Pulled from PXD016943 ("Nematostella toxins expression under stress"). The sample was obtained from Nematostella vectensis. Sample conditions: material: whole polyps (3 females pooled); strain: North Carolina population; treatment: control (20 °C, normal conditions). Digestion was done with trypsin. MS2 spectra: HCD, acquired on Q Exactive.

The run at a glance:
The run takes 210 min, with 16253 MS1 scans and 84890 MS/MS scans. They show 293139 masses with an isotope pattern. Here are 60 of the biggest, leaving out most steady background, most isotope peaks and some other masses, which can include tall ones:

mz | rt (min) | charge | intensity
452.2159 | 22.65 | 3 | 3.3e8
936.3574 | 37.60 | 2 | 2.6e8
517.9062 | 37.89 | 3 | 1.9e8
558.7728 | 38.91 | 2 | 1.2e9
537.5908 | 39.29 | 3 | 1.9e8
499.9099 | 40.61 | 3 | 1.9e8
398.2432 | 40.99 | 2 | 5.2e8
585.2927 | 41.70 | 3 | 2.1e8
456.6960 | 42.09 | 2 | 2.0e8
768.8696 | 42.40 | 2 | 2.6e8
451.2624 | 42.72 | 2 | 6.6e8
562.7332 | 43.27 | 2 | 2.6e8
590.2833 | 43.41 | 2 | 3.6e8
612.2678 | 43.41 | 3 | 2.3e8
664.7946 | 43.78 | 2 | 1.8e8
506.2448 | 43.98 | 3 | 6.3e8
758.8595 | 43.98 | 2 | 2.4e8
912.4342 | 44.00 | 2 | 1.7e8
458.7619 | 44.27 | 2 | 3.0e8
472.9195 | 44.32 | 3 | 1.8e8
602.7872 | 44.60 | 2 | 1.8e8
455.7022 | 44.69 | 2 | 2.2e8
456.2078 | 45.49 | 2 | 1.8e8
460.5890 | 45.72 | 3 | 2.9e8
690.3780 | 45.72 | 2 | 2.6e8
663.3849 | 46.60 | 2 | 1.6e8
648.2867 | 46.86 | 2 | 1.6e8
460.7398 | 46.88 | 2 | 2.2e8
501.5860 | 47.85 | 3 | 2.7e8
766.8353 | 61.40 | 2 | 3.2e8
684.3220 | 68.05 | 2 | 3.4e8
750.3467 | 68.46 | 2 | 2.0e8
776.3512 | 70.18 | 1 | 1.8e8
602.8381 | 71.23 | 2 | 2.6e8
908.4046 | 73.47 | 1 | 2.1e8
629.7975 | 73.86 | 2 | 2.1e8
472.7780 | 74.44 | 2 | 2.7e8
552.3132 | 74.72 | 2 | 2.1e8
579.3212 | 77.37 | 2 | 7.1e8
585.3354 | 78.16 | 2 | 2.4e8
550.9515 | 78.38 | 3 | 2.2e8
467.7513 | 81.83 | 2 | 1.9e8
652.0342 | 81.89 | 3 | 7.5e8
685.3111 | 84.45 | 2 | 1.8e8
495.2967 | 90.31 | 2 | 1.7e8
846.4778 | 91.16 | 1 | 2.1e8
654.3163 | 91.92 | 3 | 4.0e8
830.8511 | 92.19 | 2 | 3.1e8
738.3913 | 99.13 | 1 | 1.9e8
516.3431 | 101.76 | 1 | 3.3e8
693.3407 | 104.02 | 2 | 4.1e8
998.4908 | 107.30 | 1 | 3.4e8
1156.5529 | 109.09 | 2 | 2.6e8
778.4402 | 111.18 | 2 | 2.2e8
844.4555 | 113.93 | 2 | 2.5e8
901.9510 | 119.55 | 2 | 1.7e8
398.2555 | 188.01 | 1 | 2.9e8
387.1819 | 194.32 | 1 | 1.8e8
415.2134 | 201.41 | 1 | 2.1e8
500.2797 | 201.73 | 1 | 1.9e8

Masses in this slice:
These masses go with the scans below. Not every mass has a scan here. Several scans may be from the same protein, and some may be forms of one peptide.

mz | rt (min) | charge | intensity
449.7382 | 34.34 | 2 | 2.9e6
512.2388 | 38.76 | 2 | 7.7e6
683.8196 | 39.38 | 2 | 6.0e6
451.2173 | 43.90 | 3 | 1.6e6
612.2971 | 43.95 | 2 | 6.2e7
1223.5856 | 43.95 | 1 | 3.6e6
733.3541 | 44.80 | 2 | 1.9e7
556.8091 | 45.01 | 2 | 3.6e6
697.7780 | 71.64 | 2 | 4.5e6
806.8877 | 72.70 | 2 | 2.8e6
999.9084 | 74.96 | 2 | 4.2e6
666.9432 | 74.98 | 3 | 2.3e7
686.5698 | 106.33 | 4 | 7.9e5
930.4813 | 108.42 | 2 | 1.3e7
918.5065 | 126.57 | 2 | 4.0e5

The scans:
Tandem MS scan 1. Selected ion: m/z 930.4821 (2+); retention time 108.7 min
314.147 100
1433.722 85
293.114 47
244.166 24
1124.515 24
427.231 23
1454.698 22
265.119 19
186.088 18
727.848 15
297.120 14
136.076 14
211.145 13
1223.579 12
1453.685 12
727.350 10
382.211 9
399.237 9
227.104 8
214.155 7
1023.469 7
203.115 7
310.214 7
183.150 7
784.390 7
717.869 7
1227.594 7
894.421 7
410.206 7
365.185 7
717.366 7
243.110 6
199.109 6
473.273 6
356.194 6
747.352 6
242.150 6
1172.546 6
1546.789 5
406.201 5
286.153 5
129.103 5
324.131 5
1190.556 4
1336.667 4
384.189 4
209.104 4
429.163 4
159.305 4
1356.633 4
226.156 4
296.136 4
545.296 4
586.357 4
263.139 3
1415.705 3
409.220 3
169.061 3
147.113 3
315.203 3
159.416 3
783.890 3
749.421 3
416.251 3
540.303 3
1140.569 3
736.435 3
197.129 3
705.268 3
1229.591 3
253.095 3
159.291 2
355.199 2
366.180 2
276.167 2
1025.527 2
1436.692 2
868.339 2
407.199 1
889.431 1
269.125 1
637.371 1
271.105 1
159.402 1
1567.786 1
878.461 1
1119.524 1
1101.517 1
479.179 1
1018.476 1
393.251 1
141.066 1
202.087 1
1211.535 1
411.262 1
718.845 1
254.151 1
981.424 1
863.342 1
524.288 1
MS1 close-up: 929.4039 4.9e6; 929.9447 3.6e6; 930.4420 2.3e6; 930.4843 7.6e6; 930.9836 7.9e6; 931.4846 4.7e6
Ions assigned:
147.11	y1
244.17	y2
315.20	y3
416.25	y4
545.30	y5
747.35	y7
894.42	y8
1023.47	y9
1124.52	y10
1223.58	y11
1336.67	y12
1433.72	y13
717.37	y13^2
1546.79	y14
186.09	b2
314.15	b3
427.23	b4
524.29	b5
637.37	b6
736.44	b7
129.10	y1-18
226.16	y2-18
1415.71	y13-18
169.06	b2-17
296.14	b3-18
297.12	b3-17
409.22	b4-18
410.21	b4-17
286.15	a3
399.24	a4
183.15	internal LP-28
211.15	internal LP
214.16	internal QL-28
242.15	internal QL
243.11	internal NQ
310.21	internal PLV
356.19	internal NQL
411.26	internal PLVT
479.18	internal EFSD
540.30	internal PLVTE
717.87	y13^2 iso1
Candidates:
* ANQLPLVTEFSDETAPK [99%]
From: Protein disulfide-isomerase (NEMVEDRAFT_v1g118540, A7SHH5)

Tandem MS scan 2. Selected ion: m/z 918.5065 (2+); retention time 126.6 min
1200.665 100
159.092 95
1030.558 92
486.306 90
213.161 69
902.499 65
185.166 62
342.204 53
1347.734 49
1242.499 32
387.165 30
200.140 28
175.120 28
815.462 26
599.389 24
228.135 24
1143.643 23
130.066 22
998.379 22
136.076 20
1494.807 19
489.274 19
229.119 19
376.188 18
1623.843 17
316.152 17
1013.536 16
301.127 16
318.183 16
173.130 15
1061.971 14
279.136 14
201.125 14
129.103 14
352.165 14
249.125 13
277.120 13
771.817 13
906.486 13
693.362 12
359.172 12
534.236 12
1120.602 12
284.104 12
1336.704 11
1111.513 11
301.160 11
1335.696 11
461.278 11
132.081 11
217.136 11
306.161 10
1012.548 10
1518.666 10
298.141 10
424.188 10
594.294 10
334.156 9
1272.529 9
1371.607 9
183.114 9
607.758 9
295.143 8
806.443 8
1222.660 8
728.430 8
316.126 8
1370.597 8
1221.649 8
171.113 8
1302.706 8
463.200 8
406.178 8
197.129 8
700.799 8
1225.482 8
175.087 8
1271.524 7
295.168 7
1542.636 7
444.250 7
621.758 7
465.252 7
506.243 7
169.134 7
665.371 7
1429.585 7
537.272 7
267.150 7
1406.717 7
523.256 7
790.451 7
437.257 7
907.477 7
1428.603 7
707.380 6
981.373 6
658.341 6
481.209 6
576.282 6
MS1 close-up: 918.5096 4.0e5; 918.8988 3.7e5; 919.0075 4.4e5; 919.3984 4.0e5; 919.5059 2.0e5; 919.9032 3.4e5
Ions assigned:
175.12	y1
486.31	y4
599.39	y5
728.43	y6
815.46	y7
902.50	y8
1030.56	y9
1143.64	y10
1200.67	y11
1347.73	y12
1494.81	y13
1623.84	y14
213.16	b2
342.20	b3
489.27	b4
693.36	b6
806.44	b7
1012.55	y9-18
1013.54	y9-17
665.37	y12-18^2
185.17	a2
461.28	a4
171.11	internal GI
201.13	internal VE-28
229.12	internal VE
249.13	internal EF-28
267.15	internal FF-28
277.12	internal EF
295.14	internal FF
318.18	internal FGI
352.17	internal FFG
376.19	internal VEF
406.18	internal EFF-18
424.19	internal EFF
465.25	internal FFGI
481.21	internal EFFG
523.26	internal VEFF
Candidates:
* IVEFFGIQSSELPTIR [99%]
From: Protein disulfide-isomerase (NEMVEDRAFT_v1g118540, A7SHH5)

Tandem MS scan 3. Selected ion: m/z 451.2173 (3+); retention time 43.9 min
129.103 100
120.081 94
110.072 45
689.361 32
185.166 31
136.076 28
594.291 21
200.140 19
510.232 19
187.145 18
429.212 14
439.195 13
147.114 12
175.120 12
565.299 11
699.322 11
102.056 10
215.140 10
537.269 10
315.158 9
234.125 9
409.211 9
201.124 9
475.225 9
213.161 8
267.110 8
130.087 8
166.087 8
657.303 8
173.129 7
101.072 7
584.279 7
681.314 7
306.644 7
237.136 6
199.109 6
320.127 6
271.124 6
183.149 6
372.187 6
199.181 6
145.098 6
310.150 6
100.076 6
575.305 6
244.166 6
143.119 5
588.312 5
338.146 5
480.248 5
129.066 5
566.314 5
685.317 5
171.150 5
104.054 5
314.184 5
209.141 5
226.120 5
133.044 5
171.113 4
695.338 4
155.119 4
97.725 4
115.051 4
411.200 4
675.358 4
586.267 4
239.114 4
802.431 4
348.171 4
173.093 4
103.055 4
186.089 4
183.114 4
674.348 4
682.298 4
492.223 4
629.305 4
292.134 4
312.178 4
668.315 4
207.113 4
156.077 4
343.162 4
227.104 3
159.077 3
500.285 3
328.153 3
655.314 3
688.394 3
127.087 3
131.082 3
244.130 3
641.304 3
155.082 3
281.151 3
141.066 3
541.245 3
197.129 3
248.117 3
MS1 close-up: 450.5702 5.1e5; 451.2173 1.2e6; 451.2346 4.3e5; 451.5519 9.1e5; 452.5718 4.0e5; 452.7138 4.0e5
Ions assigned:
166.09	y1
409.21	y3
480.25	y4
537.27	y5
594.29	y6
695.34	y7
348.17	y7^2
173.09	b2
310.15	b3
439.20	b4
510.23	b5
657.30	b6
155.08	b2-18
492.22	b5-18
145.10	a2
411.20	a4
629.31	a6
186.09	internal GGA
314.18	internal GGAK
338.15	internal HEA
372.19	internal GAKD
102.06	immonium E
110.07	immonium H
120.08	immonium F
Candidates:
* ATHEAFTGGAKDF [99%]
From: Protein disulfide-isomerase (NEMVEDRAFT_v1g118540, A7SHH5)

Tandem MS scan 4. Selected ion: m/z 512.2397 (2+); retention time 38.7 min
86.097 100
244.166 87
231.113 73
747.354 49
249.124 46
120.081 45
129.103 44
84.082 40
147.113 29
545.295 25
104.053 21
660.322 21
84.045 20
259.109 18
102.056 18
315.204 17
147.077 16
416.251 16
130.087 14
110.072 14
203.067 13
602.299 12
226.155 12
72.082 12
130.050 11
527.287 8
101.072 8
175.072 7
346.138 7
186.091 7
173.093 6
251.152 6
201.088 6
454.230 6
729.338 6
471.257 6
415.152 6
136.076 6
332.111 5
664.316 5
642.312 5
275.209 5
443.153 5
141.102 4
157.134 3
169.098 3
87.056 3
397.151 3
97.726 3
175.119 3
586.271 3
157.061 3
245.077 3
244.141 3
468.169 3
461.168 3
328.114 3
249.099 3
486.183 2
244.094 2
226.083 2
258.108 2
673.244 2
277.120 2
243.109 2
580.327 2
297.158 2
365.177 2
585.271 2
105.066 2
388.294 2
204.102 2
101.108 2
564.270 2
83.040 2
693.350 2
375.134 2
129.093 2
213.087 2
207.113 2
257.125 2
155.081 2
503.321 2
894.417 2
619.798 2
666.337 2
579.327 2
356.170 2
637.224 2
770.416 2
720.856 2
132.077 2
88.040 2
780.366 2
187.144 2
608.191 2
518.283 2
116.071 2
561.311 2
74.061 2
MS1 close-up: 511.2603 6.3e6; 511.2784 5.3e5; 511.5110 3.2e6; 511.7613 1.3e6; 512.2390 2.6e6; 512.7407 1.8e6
Relative to scan 1, this peptide measures about 836.48 Da lighter. Recurring here: that scan's y1, y2, y3, y4, y5, y7 and y8.
Ions assigned:
147.11	y1
244.17	y2
315.20	y3
416.25	y4
545.30	y5
660.32	y6
747.35	y7
894.42	y8
277.12	b2
129.10	y1-18
130.09	y1-17
226.16	y2-18
527.29	y5-18
642.31	y6-18
729.34	y7-18
365.18	y7-18^2
259.11	b2-18
346.14	b3-18
461.17	b4-18
102.06	a1
249.12	a2
141.10	internal AP-28
155.08	internal TA-18
169.10	internal AP
173.09	internal TA
175.07	internal SD-28
203.07	internal SD
245.08	internal DE
332.11	internal SDE
74.06	immonium T
84.05	immonium E-18
84.08	immonium K-17
88.04	immonium D
101.11	immonium K
120.08	immonium F
Candidates:
* EFSDETAPK [99%]
From: Protein disulfide-isomerase (NEMVEDRAFT_v1g118540, A7SHH5)

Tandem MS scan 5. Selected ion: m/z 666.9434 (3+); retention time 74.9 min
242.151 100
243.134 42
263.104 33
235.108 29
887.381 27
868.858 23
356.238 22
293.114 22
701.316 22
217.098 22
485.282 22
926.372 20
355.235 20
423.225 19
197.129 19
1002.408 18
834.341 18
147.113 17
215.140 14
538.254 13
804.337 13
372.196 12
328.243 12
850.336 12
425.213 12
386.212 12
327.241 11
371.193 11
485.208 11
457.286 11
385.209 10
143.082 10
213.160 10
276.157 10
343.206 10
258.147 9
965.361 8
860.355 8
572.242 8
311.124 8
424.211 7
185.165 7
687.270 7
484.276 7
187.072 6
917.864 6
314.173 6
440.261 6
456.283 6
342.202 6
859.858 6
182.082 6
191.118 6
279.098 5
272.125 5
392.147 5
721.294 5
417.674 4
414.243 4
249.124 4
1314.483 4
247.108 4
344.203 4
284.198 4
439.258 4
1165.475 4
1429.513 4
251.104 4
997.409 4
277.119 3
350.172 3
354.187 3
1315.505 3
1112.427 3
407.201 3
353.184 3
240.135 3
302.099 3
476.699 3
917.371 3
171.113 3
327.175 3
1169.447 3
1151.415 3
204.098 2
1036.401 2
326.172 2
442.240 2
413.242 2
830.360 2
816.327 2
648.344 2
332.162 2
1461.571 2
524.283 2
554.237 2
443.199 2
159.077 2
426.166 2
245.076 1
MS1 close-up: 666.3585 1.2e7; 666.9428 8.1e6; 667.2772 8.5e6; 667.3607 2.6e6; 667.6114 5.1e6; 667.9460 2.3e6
Ions assigned:
147.11	y1
276.16	y2
423.23	y3
538.25	y4
701.32	y5
830.36	y6
887.38	y7
1002.41	y8
1165.48	y9
804.34	y13^2
868.86	y14^2
926.37	y15^2
263.10	b2
392.15	b3
834.34	b7
417.67	b7^2
997.41	b8
1112.43	b9
1169.45	b10
1461.57	b12
258.15	y2-18
859.86	y14-18^2
917.37	y15-18^2
917.86	y15-17^2
816.33	b7-18
235.11	a2
302.10	internal DEG
426.17	internal YDF
443.20	internal GRND
860.36	y14-18^2 iso1
Candidates:
* FDEGRNDYDGEYDFEK [99%]
From: Protein disulfide-isomerase (NEMVEDRAFT_v1g118540, A7SHH5)

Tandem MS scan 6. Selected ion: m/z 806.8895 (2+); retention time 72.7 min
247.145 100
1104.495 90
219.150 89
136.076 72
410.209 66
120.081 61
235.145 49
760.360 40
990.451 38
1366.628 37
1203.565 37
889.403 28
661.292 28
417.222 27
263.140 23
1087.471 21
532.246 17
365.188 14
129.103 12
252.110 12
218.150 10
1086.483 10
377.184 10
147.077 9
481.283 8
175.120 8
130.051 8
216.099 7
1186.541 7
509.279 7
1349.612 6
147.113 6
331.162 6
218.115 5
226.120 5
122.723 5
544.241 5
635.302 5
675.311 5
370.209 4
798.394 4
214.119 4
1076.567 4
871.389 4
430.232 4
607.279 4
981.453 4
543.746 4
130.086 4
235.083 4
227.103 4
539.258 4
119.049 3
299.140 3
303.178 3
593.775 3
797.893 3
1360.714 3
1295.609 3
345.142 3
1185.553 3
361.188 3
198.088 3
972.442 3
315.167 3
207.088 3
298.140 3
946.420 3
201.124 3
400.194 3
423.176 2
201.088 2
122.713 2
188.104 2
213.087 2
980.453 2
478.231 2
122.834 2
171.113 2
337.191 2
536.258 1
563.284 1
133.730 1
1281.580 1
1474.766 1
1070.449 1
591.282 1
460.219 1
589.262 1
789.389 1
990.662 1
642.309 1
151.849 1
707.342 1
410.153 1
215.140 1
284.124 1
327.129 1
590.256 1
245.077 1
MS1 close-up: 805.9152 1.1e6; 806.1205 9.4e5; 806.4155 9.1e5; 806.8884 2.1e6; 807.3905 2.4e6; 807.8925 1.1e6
Ions assigned:
175.12	y1
303.18	y2
417.22	y3
532.25	y4
661.29	y5
760.36	y6
889.40	y7
990.45	y8
1104.50	y9
1203.57	y10
1366.63	y11
247.15	b2
410.21	b3
509.28	b4
400.19	y3-17
871.39	y7-18
972.44	y8-18
1086.48	y9-18
1087.47	y9-17
543.75	y9-18^2
544.24	y9-17^2
1185.55	y10-18
1186.54	y10-17
593.78	y10-17^2
1349.61	y11-17
707.34	b6-17
219.15	a2
481.28	a4
188.10	internal NT-28
198.09	internal NT-18
214.12	internal VN
216.10	internal NT
235.15	internal VY-28
245.08	internal ED
263.14	internal VY
315.17	internal VNT
327.13	internal NTE-18
345.14	internal NTE
377.18	internal YVN
478.23	internal YVNT
120.08	immonium F
136.08	immonium Y
Candidates:
* FVYVNTEVEDNQR [99%]
From: Protein disulfide-isomerase (NEMVEDRAFT_v1g118540, A7SHH5)

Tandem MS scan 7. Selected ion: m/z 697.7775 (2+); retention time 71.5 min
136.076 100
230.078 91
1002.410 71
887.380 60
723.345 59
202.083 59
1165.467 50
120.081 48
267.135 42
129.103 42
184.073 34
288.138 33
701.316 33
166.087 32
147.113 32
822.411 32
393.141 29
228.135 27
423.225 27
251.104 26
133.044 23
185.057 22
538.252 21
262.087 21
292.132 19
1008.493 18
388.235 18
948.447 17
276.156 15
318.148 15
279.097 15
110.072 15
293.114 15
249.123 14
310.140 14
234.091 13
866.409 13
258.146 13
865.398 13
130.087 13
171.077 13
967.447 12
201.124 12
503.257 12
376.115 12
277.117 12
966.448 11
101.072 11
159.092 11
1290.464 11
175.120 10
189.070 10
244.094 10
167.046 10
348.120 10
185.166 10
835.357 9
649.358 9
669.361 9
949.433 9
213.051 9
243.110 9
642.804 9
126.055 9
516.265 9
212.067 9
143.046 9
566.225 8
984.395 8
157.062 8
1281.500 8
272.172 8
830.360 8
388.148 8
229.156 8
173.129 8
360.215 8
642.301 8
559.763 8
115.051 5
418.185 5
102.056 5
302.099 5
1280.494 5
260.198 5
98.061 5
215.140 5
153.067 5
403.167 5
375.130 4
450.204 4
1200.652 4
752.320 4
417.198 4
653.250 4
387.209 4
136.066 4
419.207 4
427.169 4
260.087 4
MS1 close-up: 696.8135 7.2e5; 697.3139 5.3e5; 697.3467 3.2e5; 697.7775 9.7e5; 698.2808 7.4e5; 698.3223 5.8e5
Relative to scan 5, the neutral mass is about 604.27 Da lighter. Recurring here: scan 5's y2, y3, y4, y5, y6, y7, y8 and y9. Moved by the same mass: that scan's b7 to 230.08 (b2 here), b8 to 393.14 (b3 here).
Ions assigned:
147.11	y1
276.16	y2
423.23	y3
538.25	y4
701.32	y5
830.36	y6
887.38	y7
1002.41	y8
1165.47	y9
1280.49	y10
230.08	b2
393.14	b3
129.10	y1-18
130.09	y1-17
258.15	y2-18
984.40	y8-18
212.07	b2-18
213.05	b2-17
375.13	b3-18
376.12	b3-17
202.08	a2
249.12	internal FE-28
251.10	internal DY-28
277.12	internal FE
279.10	internal DY
293.11	internal EY
302.10	internal DGE
102.06	immonium E
120.08	immonium F
136.08	immonium Y
Candidates:
* NDYDGEYDFEK [99%]
From: Protein disulfide-isomerase (NEMVEDRAFT_v1g118540, A7SHH5)

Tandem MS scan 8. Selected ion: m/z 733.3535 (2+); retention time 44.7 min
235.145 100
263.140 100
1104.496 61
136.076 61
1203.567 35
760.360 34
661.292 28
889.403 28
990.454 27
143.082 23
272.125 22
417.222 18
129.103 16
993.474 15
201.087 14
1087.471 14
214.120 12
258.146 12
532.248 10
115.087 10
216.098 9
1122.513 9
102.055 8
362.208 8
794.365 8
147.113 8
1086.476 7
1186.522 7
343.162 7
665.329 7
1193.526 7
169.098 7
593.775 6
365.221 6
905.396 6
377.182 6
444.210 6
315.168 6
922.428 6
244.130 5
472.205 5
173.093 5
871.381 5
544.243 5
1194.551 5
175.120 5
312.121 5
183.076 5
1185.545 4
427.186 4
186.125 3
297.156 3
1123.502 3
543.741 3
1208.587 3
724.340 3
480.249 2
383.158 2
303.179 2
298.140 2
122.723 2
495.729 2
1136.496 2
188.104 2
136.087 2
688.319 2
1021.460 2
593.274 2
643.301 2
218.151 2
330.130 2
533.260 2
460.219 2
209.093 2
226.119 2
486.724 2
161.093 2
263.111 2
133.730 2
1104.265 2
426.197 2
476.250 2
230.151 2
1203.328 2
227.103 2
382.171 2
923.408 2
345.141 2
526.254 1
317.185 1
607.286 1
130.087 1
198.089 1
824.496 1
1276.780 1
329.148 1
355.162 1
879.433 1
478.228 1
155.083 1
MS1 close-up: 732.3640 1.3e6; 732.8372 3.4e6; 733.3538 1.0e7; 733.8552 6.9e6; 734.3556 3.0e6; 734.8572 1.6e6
Relative to scan 6, the neutral mass is about 147.07 Da lighter. Recurring here: that scan's y3, y4, y5, y6, y7, y8, y9 and y10. Shifted by that mass: that scan's b3 to 263.14 (b2 here), b4 to 362.21 (b3 here).
Ions assigned:
175.12	y1
303.18	y2
417.22	y3
532.25	y4
661.29	y5
760.36	y6
889.40	y7
990.45	y8
495.73	y8^2
1104.50	y9
1203.57	y10
263.14	b2
362.21	b3
476.25	b4
486.72	y8-18^2
1086.48	y9-18
1087.47	y9-17
543.74	y9-18^2
544.24	y9-17^2
1185.55	y10-18
593.27	y10-18^2
593.78	y10-17^2
235.15	a2
724.34	parent-18^2
186.13	internal VN-28
188.10	internal NT-28
198.09	internal NT-18
214.12	internal VN
216.10	internal NT
297.16	internal VNT-18
315.17	internal VNT
345.14	internal NTE
377.18	internal YVN
444.21	internal VNTE
478.23	internal YVNT
102.06	immonium E
136.08	immonium Y
Candidates:
* VYVNTEVEDNQR [99%]
From: Protein disulfide-isomerase (NEMVEDRAFT_v1g118540, A7SHH5)

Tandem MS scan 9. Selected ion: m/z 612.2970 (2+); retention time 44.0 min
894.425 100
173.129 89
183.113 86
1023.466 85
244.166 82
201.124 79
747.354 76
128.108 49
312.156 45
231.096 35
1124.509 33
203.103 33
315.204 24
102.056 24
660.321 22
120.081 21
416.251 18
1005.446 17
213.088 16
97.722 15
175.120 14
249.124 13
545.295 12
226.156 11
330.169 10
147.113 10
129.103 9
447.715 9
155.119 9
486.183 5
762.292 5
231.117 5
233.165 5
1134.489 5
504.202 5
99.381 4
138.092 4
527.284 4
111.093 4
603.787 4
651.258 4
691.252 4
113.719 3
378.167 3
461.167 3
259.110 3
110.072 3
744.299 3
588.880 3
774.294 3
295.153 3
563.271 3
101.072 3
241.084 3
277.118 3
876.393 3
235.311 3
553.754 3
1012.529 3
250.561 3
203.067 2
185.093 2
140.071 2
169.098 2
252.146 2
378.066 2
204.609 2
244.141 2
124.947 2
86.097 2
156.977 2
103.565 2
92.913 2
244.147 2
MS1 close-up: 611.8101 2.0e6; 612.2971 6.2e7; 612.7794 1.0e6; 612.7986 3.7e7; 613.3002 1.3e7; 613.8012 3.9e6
Against scan 4, the neutral mass is about 200.11 Da heavier. Shared peaks include scan 4's y1, y2, y3, y4, y5, y6, y7 and y8.
Ions assigned:
147.11	y1
244.17	y2
315.20	y3
416.25	y4
545.30	y5
660.32	y6
747.35	y7
894.43	y8
447.72	y8^2
1023.47	y9
1124.51	y10
201.12	b2
330.17	b3
129.10	y1-18
226.16	y2-18
527.28	y5-18
1005.45	y9-18
553.75	y10-18^2
183.11	b2-18
312.16	b3-18
173.13	a2
603.79	parent-17^2
169.10	internal AP
203.07	internal SD
249.12	internal EF-28
259.11	internal EF-18
277.12	internal EF
378.17	internal TEF
102.06	immonium E
120.08	immonium F
Candidates:
* VTEFSDETAPK [99%]
From: Protein disulfide-isomerase (NEMVEDRAFT_v1g118540, A7SHH5)

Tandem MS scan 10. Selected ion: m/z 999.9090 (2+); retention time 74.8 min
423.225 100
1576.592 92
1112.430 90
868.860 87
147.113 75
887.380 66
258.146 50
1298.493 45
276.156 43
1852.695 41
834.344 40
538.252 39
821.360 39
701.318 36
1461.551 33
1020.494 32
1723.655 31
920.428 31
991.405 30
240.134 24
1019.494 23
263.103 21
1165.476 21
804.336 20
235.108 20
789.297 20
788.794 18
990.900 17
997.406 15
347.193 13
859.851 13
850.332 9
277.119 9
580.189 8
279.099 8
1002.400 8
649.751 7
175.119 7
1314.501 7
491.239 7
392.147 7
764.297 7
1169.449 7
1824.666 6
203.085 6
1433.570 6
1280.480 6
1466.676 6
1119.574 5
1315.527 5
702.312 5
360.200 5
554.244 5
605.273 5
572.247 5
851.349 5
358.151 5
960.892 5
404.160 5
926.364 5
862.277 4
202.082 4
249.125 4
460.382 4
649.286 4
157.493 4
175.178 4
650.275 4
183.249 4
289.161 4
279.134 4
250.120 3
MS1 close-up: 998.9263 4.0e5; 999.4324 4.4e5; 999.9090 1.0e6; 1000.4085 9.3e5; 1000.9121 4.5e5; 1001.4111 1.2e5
The same neutral mass as scan 5, at another charge and at about the same time. Recurring here: scan 5's y4, y5, y7, y8, y9, y13^2, y14^2 and y15^2.
Ions assigned:
147.11	y1
276.16	y2
423.23	y3
538.25	y4
701.32	y5
887.38	y7
1002.40	y8
1165.48	y9
1280.48	y10
804.34	y13^2
868.86	y14^2
926.36	y15^2
263.10	b2
392.15	b3
605.27	b5
834.34	b7
997.41	b8
1112.43	b9
1169.45	b10
1298.49	b11
649.75	b11^2
1461.55	b12
1576.59	b13
788.79	b13^2
1723.66	b14
1852.70	b15
258.15	y2-18
859.85	y14-18^2
235.11	a2
1433.57	a12
990.90	parent-18^2
991.41	parent-17^2
249.13	internal FE-28
277.12	internal FE
279.10	internal DY
789.30	b13^2 iso1
Candidates:
* FDEGRNDYDGEYDFEK [99%]
From: Protein disulfide-isomerase (NEMVEDRAFT_v1g118540, A7SHH5)
Apparently also in the isolation window: MANSDDDEVVVSNEMANR (2+), giving y1 175.12, b2 203.09, y2 289.16, y3 360.20, b4 404.16, y4 491.24, y7 821.36, y8 920.43, y9 1019.49

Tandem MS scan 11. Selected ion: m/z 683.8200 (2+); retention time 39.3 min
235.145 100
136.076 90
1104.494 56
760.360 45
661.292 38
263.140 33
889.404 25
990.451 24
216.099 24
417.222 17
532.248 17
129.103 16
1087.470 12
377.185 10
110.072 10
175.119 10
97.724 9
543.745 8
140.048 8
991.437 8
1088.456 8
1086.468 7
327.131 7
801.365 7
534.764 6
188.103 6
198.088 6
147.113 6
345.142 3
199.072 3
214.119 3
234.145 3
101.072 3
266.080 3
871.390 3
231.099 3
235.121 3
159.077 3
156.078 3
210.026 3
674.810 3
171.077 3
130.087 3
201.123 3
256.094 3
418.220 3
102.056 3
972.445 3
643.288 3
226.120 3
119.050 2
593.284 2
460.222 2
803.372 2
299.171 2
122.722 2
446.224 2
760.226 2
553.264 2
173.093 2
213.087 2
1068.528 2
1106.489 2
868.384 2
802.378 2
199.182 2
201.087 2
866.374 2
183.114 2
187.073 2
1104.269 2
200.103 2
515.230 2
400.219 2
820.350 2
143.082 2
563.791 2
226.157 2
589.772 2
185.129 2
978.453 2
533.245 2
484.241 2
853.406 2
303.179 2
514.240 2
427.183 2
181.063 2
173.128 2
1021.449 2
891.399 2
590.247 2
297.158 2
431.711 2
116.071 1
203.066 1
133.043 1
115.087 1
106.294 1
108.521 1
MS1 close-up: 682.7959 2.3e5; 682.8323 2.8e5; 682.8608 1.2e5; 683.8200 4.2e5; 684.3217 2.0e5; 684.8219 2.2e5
Compared with scan 8, the neutral mass is about 99.07 Da lighter. Shared peaks include that scan's y2, y3, y4, y5, y6, y7, y8 and y9. Shifted by that mass: scan 8's b3 to 263.14 (b2 here), b4 to 377.19 (b3 here).
Ions assigned:
175.12	y1
303.18	y2
417.22	y3
532.25	y4
661.29	y5
760.36	y6
889.40	y7
990.45	y8
1104.49	y9
263.14	b2
377.19	b3
514.24	y4-18
871.39	y7-18
972.45	y8-18
1087.47	y9-17
543.75	y9-18^2
593.28	y10-18^2
460.22	b4-18
590.25	b5-17
235.15	a2
674.81	parent-18^2
188.10	internal NT-28
198.09	internal NT-18
213.09	internal TE-18
214.12	internal VN
216.10	internal NT
231.10	internal TE
327.13	internal NTE-18
345.14	internal NTE
101.07	immonium Q
102.06	immonium E
136.08	immonium Y
Candidates:
* YVNTEVEDNQR [99%]
From: Protein disulfide-isomerase (NEMVEDRAFT_v1g118540, A7SHH5)

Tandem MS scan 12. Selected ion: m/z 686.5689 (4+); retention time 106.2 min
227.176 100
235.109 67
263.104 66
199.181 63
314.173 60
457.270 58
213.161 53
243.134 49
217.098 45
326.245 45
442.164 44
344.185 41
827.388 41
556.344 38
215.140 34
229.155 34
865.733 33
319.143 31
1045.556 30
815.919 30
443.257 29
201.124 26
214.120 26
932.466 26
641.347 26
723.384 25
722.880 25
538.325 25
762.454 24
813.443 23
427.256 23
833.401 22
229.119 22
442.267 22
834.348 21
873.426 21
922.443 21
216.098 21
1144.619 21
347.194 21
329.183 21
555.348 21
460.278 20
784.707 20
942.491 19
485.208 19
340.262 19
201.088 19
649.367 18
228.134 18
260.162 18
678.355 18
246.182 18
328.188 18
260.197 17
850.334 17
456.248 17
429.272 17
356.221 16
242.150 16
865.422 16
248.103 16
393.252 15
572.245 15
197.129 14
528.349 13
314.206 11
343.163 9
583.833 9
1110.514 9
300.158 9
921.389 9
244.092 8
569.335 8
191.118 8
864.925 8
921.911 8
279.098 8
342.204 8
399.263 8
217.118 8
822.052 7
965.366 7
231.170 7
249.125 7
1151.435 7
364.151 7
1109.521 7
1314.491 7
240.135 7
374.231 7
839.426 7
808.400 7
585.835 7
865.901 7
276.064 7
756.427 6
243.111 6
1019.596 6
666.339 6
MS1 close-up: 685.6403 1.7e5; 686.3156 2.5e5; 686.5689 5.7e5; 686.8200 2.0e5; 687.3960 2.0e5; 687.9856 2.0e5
Ions assigned:
246.18	y2
393.25	y3
197.13	y3^2
649.37	y5
762.45	y6
1019.60	y8
583.83	y9^2
641.35	y10^2
722.88	y11^2
815.92	y13^2
873.43	y14^2
827.39	y20^3
865.73	y21^3
263.10	b2
834.35	b7
229.16	y2-17
1151.44	b10-18
235.11	a2
364.15	a3
723.38	y11^2 iso1
Candidates:
* FDEGRNDYDGEYDFEKIQQFVK as its M+1 isotope [99%]
From: Protein disulfide-isomerase (NEMVEDRAFT_v1g118540, A7SHH5)

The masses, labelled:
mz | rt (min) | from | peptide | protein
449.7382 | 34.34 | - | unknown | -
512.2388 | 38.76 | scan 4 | EFSDETAPK | Protein disulfide-isomerase (A7SHH5)
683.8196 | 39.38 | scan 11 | YVNTEVEDNQR | Protein disulfide-isomerase (A7SHH5)
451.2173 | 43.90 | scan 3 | ATHEAFTGGAKDF | Protein disulfide-isomerase (A7SHH5)
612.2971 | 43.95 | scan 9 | VTEFSDETAPK | Protein disulfide-isomerase (A7SHH5)
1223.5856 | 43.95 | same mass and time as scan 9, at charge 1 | VTEFSDETAPK | Protein disulfide-isomerase (A7SHH5)
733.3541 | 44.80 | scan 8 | VYVNTEVEDNQR | Protein disulfide-isomerase (A7SHH5)
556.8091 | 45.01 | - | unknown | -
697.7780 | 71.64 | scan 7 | NDYDGEYDFEK | Protein disulfide-isomerase (A7SHH5)
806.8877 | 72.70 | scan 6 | FVYVNTEVEDNQR | Protein disulfide-isomerase (A7SHH5)
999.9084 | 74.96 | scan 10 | FDEGRNDYDGEYDFEK | Protein disulfide-isomerase (A7SHH5)
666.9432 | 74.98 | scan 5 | FDEGRNDYDGEYDFEK | Protein disulfide-isomerase (A7SHH5)
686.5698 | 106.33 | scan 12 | FDEGRNDYDGEYDFEKIQQFVK as its M+1 isotope | Protein disulfide-isomerase (A7SHH5)
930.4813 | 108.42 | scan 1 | ANQLPLVTEFSDETAPK | Protein disulfide-isomerase (A7SHH5)
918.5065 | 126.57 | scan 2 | IVEFFGIQSSELPTIR | Protein disulfide-isomerase (A7SHH5)

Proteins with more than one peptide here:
- Scans 1, 2, 3, 4, 5, 6, 7, 8, 9, 10, 11 and 12: 11 peptides of Protein disulfide-isomerase (NEMVEDRAFT_v1g118540, A7SHH5). These scans cover residues 205-243, 266-278 and 284-312 of its 481 residues.